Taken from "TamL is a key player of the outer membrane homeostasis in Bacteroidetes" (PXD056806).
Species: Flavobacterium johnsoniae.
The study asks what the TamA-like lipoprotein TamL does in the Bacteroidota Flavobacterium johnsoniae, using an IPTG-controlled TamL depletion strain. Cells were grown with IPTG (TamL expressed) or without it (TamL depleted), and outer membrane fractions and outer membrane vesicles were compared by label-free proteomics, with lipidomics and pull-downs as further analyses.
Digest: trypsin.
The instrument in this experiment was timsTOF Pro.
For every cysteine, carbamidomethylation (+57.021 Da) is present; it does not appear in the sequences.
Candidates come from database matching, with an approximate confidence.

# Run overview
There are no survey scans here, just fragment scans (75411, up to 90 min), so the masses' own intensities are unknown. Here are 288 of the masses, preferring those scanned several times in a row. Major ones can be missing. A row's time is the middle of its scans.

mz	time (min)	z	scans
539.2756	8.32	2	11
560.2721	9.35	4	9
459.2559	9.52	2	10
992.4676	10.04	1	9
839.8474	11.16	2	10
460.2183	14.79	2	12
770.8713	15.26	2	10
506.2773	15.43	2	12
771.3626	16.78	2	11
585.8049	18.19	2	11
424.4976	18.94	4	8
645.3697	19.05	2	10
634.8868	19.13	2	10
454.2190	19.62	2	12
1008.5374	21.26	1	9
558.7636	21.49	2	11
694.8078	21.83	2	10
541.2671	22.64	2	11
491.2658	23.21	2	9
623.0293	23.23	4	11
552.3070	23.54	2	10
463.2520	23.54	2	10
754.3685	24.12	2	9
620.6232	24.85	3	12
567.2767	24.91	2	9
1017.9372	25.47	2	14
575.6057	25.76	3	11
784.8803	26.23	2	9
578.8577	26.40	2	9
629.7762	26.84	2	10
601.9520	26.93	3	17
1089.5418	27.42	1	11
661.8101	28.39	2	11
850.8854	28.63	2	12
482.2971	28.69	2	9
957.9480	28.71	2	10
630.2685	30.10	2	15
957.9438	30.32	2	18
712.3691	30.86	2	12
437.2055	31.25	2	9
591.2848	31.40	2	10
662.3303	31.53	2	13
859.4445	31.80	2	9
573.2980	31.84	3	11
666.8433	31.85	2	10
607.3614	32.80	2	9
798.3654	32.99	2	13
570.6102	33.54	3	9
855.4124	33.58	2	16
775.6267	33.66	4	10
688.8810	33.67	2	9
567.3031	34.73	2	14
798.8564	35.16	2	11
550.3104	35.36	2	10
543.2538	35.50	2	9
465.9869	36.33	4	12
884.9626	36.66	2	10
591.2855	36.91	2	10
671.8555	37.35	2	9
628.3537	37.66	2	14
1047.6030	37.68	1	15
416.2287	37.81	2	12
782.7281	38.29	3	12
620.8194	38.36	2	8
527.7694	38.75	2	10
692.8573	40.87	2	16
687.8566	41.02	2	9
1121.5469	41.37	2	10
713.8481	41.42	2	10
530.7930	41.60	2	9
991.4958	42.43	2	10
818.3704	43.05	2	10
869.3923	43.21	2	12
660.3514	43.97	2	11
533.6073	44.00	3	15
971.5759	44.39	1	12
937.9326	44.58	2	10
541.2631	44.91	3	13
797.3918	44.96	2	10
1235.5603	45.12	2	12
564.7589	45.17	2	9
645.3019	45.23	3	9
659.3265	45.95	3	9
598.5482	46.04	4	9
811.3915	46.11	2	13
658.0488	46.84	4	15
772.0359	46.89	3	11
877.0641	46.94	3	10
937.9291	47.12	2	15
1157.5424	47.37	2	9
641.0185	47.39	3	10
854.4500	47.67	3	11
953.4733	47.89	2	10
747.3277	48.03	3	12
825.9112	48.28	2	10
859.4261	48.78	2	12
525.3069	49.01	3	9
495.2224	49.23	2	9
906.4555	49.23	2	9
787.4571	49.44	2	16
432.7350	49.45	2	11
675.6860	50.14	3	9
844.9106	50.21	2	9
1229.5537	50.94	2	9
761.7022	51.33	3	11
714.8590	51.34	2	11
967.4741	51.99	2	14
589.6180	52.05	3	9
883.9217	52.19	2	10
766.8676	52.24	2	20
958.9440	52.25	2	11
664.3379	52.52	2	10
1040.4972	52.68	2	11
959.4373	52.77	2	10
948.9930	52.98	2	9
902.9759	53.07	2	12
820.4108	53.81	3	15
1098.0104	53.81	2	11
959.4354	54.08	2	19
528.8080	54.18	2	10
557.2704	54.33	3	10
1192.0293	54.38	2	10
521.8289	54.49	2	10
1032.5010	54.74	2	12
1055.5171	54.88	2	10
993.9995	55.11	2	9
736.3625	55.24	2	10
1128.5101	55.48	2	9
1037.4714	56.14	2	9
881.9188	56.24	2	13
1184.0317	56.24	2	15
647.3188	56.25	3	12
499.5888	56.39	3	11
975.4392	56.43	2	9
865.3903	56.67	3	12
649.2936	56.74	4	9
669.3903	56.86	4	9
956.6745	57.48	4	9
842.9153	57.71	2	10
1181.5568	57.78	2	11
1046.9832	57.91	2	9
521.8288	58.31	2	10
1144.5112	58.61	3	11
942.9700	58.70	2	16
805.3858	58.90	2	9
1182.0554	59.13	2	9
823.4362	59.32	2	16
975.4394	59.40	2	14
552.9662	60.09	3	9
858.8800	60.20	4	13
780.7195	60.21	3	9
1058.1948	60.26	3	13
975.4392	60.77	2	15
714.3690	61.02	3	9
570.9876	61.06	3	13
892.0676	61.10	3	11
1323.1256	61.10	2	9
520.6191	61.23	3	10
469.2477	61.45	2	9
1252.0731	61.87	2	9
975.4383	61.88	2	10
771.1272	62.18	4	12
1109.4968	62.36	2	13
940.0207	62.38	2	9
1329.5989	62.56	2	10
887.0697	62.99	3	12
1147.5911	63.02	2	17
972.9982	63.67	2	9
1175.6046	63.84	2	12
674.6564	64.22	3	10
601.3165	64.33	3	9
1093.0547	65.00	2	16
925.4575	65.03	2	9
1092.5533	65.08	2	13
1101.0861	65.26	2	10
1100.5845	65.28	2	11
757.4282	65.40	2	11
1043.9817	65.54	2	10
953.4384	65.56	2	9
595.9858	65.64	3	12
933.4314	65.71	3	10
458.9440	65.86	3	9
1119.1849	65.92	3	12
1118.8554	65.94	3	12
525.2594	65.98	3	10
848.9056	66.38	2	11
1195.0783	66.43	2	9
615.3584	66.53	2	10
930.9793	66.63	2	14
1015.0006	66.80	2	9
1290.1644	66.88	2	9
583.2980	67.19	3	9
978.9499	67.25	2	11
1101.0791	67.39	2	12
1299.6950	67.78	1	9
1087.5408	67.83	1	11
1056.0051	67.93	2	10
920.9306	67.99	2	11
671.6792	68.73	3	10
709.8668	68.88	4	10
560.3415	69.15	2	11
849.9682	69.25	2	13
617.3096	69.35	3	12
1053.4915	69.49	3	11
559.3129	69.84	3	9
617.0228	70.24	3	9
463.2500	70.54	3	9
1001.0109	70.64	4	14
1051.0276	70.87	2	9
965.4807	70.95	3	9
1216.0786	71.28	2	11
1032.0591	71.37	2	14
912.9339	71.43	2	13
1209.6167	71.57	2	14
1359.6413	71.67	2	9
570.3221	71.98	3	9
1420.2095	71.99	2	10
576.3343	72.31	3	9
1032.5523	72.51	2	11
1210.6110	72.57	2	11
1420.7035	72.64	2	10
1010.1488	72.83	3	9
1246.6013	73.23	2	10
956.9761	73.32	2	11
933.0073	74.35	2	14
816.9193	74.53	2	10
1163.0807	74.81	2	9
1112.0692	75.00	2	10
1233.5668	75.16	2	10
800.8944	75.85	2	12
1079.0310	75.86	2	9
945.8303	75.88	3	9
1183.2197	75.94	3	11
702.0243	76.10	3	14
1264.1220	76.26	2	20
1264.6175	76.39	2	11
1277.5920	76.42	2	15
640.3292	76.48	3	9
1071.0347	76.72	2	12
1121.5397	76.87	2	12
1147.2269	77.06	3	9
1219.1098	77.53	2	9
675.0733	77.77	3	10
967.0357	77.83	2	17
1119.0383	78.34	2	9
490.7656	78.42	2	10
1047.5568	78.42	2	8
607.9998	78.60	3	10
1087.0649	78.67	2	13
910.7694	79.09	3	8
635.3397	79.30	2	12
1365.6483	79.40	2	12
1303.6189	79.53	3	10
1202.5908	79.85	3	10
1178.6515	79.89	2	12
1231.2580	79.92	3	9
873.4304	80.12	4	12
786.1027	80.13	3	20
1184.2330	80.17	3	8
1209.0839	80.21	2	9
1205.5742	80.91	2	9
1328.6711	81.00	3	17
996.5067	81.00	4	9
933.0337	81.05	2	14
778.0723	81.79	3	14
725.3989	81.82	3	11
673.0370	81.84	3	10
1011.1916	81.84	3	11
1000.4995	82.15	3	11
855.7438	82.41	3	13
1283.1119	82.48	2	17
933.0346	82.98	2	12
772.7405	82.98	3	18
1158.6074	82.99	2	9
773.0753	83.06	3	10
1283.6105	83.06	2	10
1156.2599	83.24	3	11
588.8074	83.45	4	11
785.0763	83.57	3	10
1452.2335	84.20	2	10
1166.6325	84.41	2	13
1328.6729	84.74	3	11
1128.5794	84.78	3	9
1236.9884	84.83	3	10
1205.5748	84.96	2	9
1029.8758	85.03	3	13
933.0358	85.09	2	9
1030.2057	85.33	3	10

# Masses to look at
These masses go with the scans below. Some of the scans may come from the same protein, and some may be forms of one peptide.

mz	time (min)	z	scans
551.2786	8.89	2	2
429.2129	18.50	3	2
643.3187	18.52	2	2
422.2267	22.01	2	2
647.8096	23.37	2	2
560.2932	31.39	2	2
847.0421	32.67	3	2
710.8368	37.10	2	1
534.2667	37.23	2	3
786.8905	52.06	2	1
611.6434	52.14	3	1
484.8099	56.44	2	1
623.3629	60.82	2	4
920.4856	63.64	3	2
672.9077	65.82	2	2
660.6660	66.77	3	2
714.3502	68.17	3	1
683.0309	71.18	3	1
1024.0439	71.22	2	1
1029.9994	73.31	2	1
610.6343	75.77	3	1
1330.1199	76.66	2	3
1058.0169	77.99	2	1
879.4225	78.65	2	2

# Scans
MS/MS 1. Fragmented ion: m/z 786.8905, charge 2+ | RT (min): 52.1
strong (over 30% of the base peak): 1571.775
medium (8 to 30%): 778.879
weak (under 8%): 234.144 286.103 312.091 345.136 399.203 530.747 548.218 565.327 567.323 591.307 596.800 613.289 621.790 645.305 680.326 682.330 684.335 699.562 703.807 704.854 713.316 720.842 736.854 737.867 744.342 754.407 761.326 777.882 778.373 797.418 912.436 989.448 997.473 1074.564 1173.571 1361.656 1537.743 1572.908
What each peak is:
y2 234.144
y7++ 399.203
b6 613.289
b11++ 621.790
y6 684.335
parent-H2O++ 777.882
parent-NH3++ 778.373
parent-NH3++ isotope 778.879
y7 797.418
y12 1361.656
Candidate sequences:
* PNSSNIYLHDTPSK (moderate)
Source protein: Murein L,D-transpeptidase YcbB/YkuD (SAMN05444388_102545, A0A1M5JI62), if the peptide is right

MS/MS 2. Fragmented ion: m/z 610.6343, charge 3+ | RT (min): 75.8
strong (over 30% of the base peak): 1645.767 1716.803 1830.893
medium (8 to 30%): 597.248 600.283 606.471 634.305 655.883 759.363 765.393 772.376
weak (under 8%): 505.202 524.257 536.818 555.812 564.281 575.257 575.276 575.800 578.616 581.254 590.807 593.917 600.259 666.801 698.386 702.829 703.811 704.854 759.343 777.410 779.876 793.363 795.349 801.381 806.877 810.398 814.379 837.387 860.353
What each peak is: -
Candidate sequences: unassigned

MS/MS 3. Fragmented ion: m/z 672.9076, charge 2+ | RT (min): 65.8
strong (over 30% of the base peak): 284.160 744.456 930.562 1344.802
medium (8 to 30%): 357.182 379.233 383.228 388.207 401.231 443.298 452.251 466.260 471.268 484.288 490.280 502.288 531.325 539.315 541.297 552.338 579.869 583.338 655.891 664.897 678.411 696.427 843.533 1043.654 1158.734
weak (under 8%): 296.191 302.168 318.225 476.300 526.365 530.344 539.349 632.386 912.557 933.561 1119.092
What each peak is:
b3-H2O 284.160
b3 302.168
y4 443.298
b5 502.288
b6-H2O 583.338
b7-H2O 696.427
y7 744.456
y8 843.533
y9-H2O 912.557
y9 930.562
y10 1043.654
parent 1344.802
Candidate sequences:
* STLLSVLTSAKPK (high)
Source protein: GTPase Obg (obg, A5FMX0)

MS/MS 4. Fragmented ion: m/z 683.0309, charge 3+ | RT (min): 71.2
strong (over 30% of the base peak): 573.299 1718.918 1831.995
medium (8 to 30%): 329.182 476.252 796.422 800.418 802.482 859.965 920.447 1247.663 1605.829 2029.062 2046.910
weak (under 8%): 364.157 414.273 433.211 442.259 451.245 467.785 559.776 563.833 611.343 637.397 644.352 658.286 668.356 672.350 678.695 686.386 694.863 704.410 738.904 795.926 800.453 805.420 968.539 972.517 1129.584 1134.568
What each peak is:
b3 329.182
a4 414.273
b4 442.259
b8-NH3++ 451.245
y4 476.252
y5 573.299
b6 668.356
b12-H2O++ 672.350
y6 686.386
y7 800.418
b7 805.420
y15++ 859.965
y10 1129.584
b10 1134.568
b11 1247.663
y14 1605.829
y15 1718.918
y16 1831.995
Candidate sequences:
* NTILPEHITDLNIPVSDR (very high)
Source protein: Murein L,D-transpeptidase YcbB/YkuD (SAMN05444388_102545, A0A1M5JI62)

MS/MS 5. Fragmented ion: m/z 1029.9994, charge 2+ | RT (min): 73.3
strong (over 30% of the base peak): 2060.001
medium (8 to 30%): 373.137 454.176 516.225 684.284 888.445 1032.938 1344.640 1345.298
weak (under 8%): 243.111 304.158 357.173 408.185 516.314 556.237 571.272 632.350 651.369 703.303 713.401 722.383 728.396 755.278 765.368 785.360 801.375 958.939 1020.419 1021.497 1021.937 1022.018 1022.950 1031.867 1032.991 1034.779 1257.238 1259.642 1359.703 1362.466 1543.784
What each peak is:
y2 304.158
b5 516.225
y4 516.314
b7-H2O 684.284
b8 801.375
y7 888.445
parent-NH3++ 1021.497
y13 1543.784
Candidate sequences:
* EGTEVGEVQEIEQDIVER (high)
Source protein: Putative hemolysin (SAMN05444388_103410, A0A1M5LBY7)

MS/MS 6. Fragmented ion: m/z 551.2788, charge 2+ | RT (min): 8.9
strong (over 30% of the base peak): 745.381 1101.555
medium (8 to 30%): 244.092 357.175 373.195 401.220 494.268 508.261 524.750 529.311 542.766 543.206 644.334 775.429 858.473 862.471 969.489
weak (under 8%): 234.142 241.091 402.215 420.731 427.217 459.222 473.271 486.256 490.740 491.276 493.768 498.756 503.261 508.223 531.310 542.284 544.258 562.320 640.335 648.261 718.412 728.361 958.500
What each peak is:
b2 244.092
b3 357.175
y6++ 373.195
y3 401.220
y7-H2O++ 420.731
y8++ 493.768
y4 529.311
parent-H2O++ 542.284
parent-NH3++ 542.766
y5 644.334
y6-NH3 728.361
y6 745.381
y7 858.473
y8-NH3 969.489
parent 1101.555
Candidate sequences:
* DQLTDKPER (very high)
Source protein: GTPase Era (era, A0A1M5UDU2)

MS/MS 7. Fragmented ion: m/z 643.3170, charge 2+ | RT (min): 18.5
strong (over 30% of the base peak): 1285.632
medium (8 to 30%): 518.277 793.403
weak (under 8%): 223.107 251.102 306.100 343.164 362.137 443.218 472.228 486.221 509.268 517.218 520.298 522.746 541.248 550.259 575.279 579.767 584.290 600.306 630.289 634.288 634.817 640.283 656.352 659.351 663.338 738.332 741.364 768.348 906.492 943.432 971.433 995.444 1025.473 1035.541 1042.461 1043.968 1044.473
What each peak is:
a2 223.107
b2 251.102
b3-H2O 362.137
b8++ 486.221
y9-H2O++ 509.268
y9++ 518.277
b5 630.289
parent-NH3++ 634.817
y6 656.352
y7 793.403
y8 906.492
b8 971.433
y9 1035.541
b9 1042.461
parent 1285.632
Candidate sequences:
* SYELHHGFAPK (very high)
Source protein: Murein L,D-transpeptidase YcbB/YkuD (SAMN05444388_102545, A0A1M5JI62)

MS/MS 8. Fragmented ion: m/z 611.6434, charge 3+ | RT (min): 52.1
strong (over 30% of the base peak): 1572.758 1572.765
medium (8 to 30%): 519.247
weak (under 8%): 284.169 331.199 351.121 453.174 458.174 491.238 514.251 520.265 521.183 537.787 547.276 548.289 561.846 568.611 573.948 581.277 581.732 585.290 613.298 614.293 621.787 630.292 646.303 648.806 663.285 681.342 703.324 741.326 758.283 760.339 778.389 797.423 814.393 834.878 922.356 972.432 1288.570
What each peak is:
y3 331.199
y5 547.276
internal-PNSSNI 613.298
y12++ 681.342
y7 797.423
y14 1572.765
Candidate sequences:
* LFPNSSNIYLHDTPSK (low)
Source protein: Murein L,D-transpeptidase YcbB/YkuD (SAMN05444388_102545, A0A1M5JI62), if the peptide is right

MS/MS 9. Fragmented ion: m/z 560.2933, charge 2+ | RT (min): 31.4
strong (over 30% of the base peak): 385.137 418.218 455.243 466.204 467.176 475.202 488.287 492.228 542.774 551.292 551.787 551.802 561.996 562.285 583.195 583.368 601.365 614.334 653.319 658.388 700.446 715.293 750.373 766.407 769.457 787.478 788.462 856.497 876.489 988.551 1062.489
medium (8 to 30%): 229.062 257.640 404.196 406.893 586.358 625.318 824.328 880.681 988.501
What each peak is:
b2-NH3 229.062
y4 488.287
parent-H2O++ 551.292
parent-NH3++ 551.787
y5 601.365
y6 700.446
y7-H2O 769.457
y7 787.478
y8-H2O 856.497
y9 988.551
Candidate sequences:
* MNSSVLLNNK (very high)
Source protein: Outer membrane receptor proteins, mostly Fe transport (SAMN05444388_102258, A0A1M5IUG1)

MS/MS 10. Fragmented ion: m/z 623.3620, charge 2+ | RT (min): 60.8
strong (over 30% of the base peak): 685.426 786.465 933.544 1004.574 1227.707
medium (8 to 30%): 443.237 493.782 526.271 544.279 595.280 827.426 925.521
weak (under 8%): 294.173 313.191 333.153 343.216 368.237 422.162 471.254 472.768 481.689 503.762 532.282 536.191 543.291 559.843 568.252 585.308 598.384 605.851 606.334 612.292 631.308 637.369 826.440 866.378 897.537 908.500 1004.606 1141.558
What each peak is:
b3 313.191
y7++ 343.216
b4-NH3 443.237
y10-H2O++ 493.782
b5-H2O 543.291
b5-NH3 544.279
y6 598.384
b6-NH3 631.308
y7 685.426
y8 786.465
b8-H2O 826.440
b8-NH3 827.426
b9-H2O 925.521
y9 933.544
y10 1004.574
Candidate sequences:
* QIAFTSPVVVGK (high)
Source protein: Murein L,D-transpeptidase YcbB/YkuD (SAMN05444388_102545, A0A1M5JI62)

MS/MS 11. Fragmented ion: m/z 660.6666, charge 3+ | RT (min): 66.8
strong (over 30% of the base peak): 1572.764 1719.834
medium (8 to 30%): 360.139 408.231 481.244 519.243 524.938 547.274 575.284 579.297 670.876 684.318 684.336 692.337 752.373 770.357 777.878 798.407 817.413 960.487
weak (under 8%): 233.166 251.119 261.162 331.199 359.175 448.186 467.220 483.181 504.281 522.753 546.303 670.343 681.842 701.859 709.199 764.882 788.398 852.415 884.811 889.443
What each peak is:
a2 233.166
b2 261.162
y3 331.199
internal-FPN 359.175
b3 408.231
internal-NIYL 504.281
y5 547.274
y6 684.336
y14-H2O++ 777.878
y8 960.487
y14 1572.764
y15 1719.834
Candidate sequences:
* FLFPNSSNIYLHDTPSK (high)
Source protein: Murein L,D-transpeptidase YcbB/YkuD (SAMN05444388_102545, A0A1M5JI62)

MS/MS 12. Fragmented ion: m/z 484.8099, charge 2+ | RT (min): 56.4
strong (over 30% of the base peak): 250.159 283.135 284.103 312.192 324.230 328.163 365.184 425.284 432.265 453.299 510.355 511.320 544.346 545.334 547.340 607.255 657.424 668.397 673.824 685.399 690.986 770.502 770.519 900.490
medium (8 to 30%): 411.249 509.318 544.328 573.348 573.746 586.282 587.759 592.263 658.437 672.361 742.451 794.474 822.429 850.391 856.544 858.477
What each peak is:
b3 312.192
internal-PLI 324.230
b4 425.284
y5 544.346
y6 657.424
y7 770.519
Candidate sequences:
* TPLILINGK (high)
Source protein: Outer membrane receptor proteins, mostly Fe transport (SAMN05444388_102258, A0A1M5IUG1)

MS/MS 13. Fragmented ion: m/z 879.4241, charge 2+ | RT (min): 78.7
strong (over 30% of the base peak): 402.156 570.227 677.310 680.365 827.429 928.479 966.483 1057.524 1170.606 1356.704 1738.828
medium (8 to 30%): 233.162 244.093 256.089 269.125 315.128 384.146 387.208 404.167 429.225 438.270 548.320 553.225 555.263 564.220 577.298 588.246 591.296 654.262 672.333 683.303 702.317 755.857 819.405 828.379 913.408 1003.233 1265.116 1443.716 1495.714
What each peak is:
b2 244.093
b3 315.128
b4-H2O 384.146
b4 402.156
b5-H2O 570.227
y10-NH3++ 577.298
b5 588.246
y6 680.365
y7 827.429
b8-H2O 913.408
y8 928.479
y9 1057.524
y10 1170.606
y11 1356.704
y12 1443.716
Candidate sequences:
* ENASWIETFGLESFK (very high)
Source protein: MFS transporter, NHS family, xanthosine permease (SAMN05444388_11599, A0A1M5V203)
Probable second peptide in the scan: IFSDIDVFDIEVDTK, charge 2, m/z 878.44; its peaks: y5 591.296, y7 819.405, y8 966.483, y13 1495.714

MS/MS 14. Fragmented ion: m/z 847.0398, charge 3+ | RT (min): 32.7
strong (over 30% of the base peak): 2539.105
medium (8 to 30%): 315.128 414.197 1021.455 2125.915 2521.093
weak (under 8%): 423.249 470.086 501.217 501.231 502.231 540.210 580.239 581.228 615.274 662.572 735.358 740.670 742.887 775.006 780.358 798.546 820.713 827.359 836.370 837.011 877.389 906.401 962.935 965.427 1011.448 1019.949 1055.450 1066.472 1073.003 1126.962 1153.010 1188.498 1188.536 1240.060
What each peak is:
b3 315.128
b4 414.197
b5 501.231
b6 615.274
b16++ 827.359
y15++ 877.389
y17++ 962.935
y18-NH3++ 1011.448
y18++ 1019.949
b22-NH3++ 1188.498
y19 2125.915
parent 2539.105
Candidate sequences:
* AENVSNNGATQNNSDHFSNDYLK (high)
Source protein: Outer membrane receptor proteins, mostly Fe transport (SAMN05444388_102258, A0A1M5IUG1)

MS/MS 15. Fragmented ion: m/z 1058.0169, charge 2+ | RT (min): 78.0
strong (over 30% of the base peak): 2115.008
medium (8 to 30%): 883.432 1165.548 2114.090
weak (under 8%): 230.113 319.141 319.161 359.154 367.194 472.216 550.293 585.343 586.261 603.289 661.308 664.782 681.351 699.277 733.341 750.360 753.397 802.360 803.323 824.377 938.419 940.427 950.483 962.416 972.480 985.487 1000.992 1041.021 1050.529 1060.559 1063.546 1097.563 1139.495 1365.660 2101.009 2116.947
What each peak is:
b3 319.141
y3 319.161
b5-NH3 472.216
b6-NH3 586.261
b6 603.289
y6 661.308
b7-NH3 733.341
b7 750.360
y7 824.377
y8 938.419
b9 950.483
y18++ 972.480
y19++ 1000.992
y11 1165.548
y13 1365.660
parent 2115.008
Candidate sequences:
* NGFGLNFSIGGINYDNLDGK (very high)
Source protein: Outer membrane protein beta-barrel domain-containing protein (Fjoh_0417, A5FMW9)

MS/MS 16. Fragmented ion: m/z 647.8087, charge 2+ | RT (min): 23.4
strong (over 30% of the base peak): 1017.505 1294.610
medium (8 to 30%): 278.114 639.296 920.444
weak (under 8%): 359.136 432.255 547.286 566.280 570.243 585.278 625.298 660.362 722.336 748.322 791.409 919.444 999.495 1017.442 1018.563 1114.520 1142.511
What each peak is:
b2 278.114
y3 432.255
y4 547.286
y9++ 566.280
parent-NH3++ 639.296
y5 660.362
b6 748.322
y6 791.409
y7 920.444
y8-H2O 999.495
y8 1017.505
y9-NH3 1114.520
parent 1294.610
Candidate sequences:
* YNPEMLDKER (very high)
Source protein: GTPase Obg (obg, A5FMX0)

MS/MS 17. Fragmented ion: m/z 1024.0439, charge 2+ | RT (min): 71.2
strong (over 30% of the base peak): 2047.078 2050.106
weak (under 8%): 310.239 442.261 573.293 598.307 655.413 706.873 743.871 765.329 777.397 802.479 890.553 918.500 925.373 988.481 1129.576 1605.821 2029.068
The same neutral mass as scan 4, in a different charge state and at about the same time. The peaks in common include scan 4's b4, y5, y10 and y14.
What each peak is:
b4 442.261
y5 573.293
b8 918.500
y10 1129.576
y14 1605.821
parent 2047.078
Candidate sequences:
* NTILPEHITDLNIPVSDR (low)
Source protein: Murein L,D-transpeptidase YcbB/YkuD (SAMN05444388_102545, A0A1M5JI62), if the peptide is right

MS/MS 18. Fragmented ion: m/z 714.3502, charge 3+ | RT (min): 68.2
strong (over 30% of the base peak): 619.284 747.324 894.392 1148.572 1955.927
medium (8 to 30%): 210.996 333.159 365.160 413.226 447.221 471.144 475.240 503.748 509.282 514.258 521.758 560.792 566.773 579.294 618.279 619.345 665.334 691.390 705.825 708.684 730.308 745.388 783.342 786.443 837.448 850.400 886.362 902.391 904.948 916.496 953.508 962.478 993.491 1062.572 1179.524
What each peak is:
b3 333.159
y7-H2O++ 365.160
y4 447.221
y6 618.279
parent-NH3+++ 708.684
y7-NH3 730.308
internal-PYKEIN 745.388
y7 747.324
b7 850.400
y8 894.392
y16++ 904.948
b10 1148.572
y17 1955.927
Candidate sequences:
* ANFPYKEINAVFEGNADNK (high)
Source protein: Murein L,D-transpeptidase YcbB/YkuD (SAMN05444388_102545, A0A1M5JI62)

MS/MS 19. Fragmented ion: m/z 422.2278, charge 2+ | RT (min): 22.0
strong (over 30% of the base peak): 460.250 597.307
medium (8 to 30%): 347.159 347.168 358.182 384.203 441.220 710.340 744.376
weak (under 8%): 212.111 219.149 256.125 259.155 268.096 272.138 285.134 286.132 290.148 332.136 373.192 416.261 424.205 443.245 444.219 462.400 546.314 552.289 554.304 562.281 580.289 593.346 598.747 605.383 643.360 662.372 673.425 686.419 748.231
What each peak is:
a2 219.149
y2-H2O 272.138
internal-FH 285.134
y2 290.148
y3 347.168
b3 384.203
y4 460.250
b5 554.304
y5-NH3 580.289
y5 597.307
y6 744.376
Candidate sequences:
* VFHIGDR (very high)
Source protein: Putative hemolysin (SAMN05444388_103410, A0A1M5LBY7)

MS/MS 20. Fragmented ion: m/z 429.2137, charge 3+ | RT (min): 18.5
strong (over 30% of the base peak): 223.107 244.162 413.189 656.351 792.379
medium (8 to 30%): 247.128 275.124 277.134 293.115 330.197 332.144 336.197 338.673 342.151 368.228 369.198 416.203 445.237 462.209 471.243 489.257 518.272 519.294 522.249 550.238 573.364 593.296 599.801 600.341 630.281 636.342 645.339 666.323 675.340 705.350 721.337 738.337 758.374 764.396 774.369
Same neutral mass as scan 7, at another charge and at about the same time. The peaks in common include that scan's b5, y6 and y9++.
What each peak is:
a2 223.107
y2 244.162
internal-HHG 332.144
internal-HGFA 413.189
y4-NH3 445.237
y9++ 518.272
y5 519.294
y10++ 599.801
b5 630.281
y6 656.351
Candidate sequences:
* SYELHHGFAPK (very high)
Source protein: Murein L,D-transpeptidase YcbB/YkuD (SAMN05444388_102545, A0A1M5JI62)

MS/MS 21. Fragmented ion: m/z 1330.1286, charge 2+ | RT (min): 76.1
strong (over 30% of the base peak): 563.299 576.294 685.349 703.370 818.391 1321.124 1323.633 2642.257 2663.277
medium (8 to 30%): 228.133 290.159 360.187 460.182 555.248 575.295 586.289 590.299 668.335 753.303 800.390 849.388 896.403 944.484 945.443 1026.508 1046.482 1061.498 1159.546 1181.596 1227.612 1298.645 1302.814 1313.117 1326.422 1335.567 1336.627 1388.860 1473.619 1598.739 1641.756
What each peak is: -
Candidate sequences: none found

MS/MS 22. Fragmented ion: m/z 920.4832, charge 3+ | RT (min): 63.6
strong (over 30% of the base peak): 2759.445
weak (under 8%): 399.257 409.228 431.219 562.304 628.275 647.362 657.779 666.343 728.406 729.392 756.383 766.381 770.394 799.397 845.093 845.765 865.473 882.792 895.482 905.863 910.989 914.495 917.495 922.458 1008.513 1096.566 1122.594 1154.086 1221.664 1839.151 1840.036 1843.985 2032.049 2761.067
What each peak is: -
Candidate sequences: no confident match

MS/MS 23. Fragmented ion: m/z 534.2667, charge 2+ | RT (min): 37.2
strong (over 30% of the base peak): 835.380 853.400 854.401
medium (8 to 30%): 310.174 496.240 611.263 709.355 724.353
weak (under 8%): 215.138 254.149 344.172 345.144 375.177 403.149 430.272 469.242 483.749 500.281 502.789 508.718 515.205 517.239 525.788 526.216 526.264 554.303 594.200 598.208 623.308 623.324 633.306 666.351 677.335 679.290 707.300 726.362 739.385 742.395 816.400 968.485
What each peak is:
b2 215.138
y2 310.174
y8++ 483.749
y4 496.240
y5 611.263
y6 724.353
y7-H2O 835.380
y7 853.400
Candidate sequences:
* TIEIDDAYK (very high)
Source protein: Murein L,D-transpeptidase YcbB/YkuD (SAMN05444388_102545, A0A1M5JI62)

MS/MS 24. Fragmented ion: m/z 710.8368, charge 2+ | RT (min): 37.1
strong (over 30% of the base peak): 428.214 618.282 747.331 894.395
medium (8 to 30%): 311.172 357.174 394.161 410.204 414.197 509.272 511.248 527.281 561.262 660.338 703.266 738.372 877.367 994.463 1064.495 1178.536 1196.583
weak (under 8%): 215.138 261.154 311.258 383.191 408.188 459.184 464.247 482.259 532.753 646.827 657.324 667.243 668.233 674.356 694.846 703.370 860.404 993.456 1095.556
Against scan 18, the neutral mass is about 720.37 Da lighter. Shared peaks include scan 18's y6, y7 and y8.
What each peak is:
a2 215.138
y2 261.154
b3 357.174
b4-H2O 410.204
b4 428.214
b5-H2O 509.272
b5 527.281
y10++ 532.753
y5 561.262
y6 618.282
b6-NH3 657.324
b6 674.356
y7 747.331
b8 860.404
y8-NH3 877.367
y8 894.395
y9 993.456
y10 1064.495
y11 1178.536
Candidate sequences:
* EINAVFEGNADNK (very high)
Source protein: Murein L,D-transpeptidase YcbB/YkuD (SAMN05444388_102545, A0A1M5JI62)

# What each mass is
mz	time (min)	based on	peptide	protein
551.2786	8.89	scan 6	DQLTDKPER	era
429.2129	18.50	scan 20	SYELHHGFAPK	Murein L,D-transpeptidase YcbB/YkuD (A0A1M5JI62)
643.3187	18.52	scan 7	SYELHHGFAPK	Murein L,D-transpeptidase YcbB/YkuD (A0A1M5JI62)
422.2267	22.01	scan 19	VFHIGDR	Putative hemolysin (A0A1M5LBY7)
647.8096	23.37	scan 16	YNPEMLDKER	obg
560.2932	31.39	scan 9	MNSSVLLNNK	Outer membrane receptor proteins, mostly Fe transport (A0A1M5IUG1)
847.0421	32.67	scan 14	AENVSNNGATQNNSDHFSNDYLK	Outer membrane receptor proteins, mostly Fe transport (A0A1M5IUG1)
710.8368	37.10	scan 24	EINAVFEGNADNK	Murein L,D-transpeptidase YcbB/YkuD (A0A1M5JI62)
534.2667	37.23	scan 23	TIEIDDAYK	Murein L,D-transpeptidase YcbB/YkuD (A0A1M5JI62)
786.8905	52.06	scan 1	PNSSNIYLHDTPSK (uncertain)	Murein L,D-transpeptidase YcbB/YkuD (A0A1M5JI62), if the peptide is right
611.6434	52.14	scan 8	LFPNSSNIYLHDTPSK (uncertain)	Murein L,D-transpeptidase YcbB/YkuD (A0A1M5JI62), if the peptide is right
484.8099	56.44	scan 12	TPLILINGK	Outer membrane receptor proteins, mostly Fe transport (A0A1M5IUG1)
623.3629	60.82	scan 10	QIAFTSPVVVGK	Murein L,D-transpeptidase YcbB/YkuD (A0A1M5JI62)
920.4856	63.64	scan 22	not assigned	-
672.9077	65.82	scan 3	STLLSVLTSAKPK	obg
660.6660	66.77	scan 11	FLFPNSSNIYLHDTPSK	Murein L,D-transpeptidase YcbB/YkuD (A0A1M5JI62)
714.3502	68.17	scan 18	ANFPYKEINAVFEGNADNK	Murein L,D-transpeptidase YcbB/YkuD (A0A1M5JI62)
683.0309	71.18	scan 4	NTILPEHITDLNIPVSDR	Murein L,D-transpeptidase YcbB/YkuD (A0A1M5JI62)
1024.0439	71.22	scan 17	NTILPEHITDLNIPVSDR (uncertain)	Murein L,D-transpeptidase YcbB/YkuD (A0A1M5JI62), if the peptide is right
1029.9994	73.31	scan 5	EGTEVGEVQEIEQDIVER	Putative hemolysin (A0A1M5LBY7)
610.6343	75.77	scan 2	not assigned	-
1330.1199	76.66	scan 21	not assigned	-
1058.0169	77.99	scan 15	NGFGLNFSIGGINYDNLDGK	Outer membrane protein beta-barrel domain-containing protein (A5FMW9)
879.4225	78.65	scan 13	ENASWIETFGLESFK	MFS transporter, NHS family, xanthosine permease (A0A1M5V203)

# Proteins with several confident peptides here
- Scans 3 and 16: 2 peptides of GTPase Obg (obg, A5FMX0). These scans cover residues 176-188 and 269-278 of its 333 residues.
- Scans 4, 7, 10, 11, 18, 20, 23 and 24: 7 peptides of Murein L,D-transpeptidase YcbB/YkuD (SAMN05444388_102545, A0A1M5JI62). These scans cover residues 104-122, 212-220, 263-291, 332-343 and 413-429 of its 523 residues. Scans 1, 8 and 17 may belong here too.
- Scans 5 and 19: 2 peptides of Putative hemolysin (SAMN05444388_103410, A0A1M5LBY7). These scans cover residues 168-192 of its 407 residues.
- Scans 9, 12 and 14: 3 peptides of Outer membrane receptor proteins, mostly Fe transport (SAMN05444388_102258, A0A1M5IUG1). These scans cover residues 173-181, 246-255 and 512-534 of its 803 residues.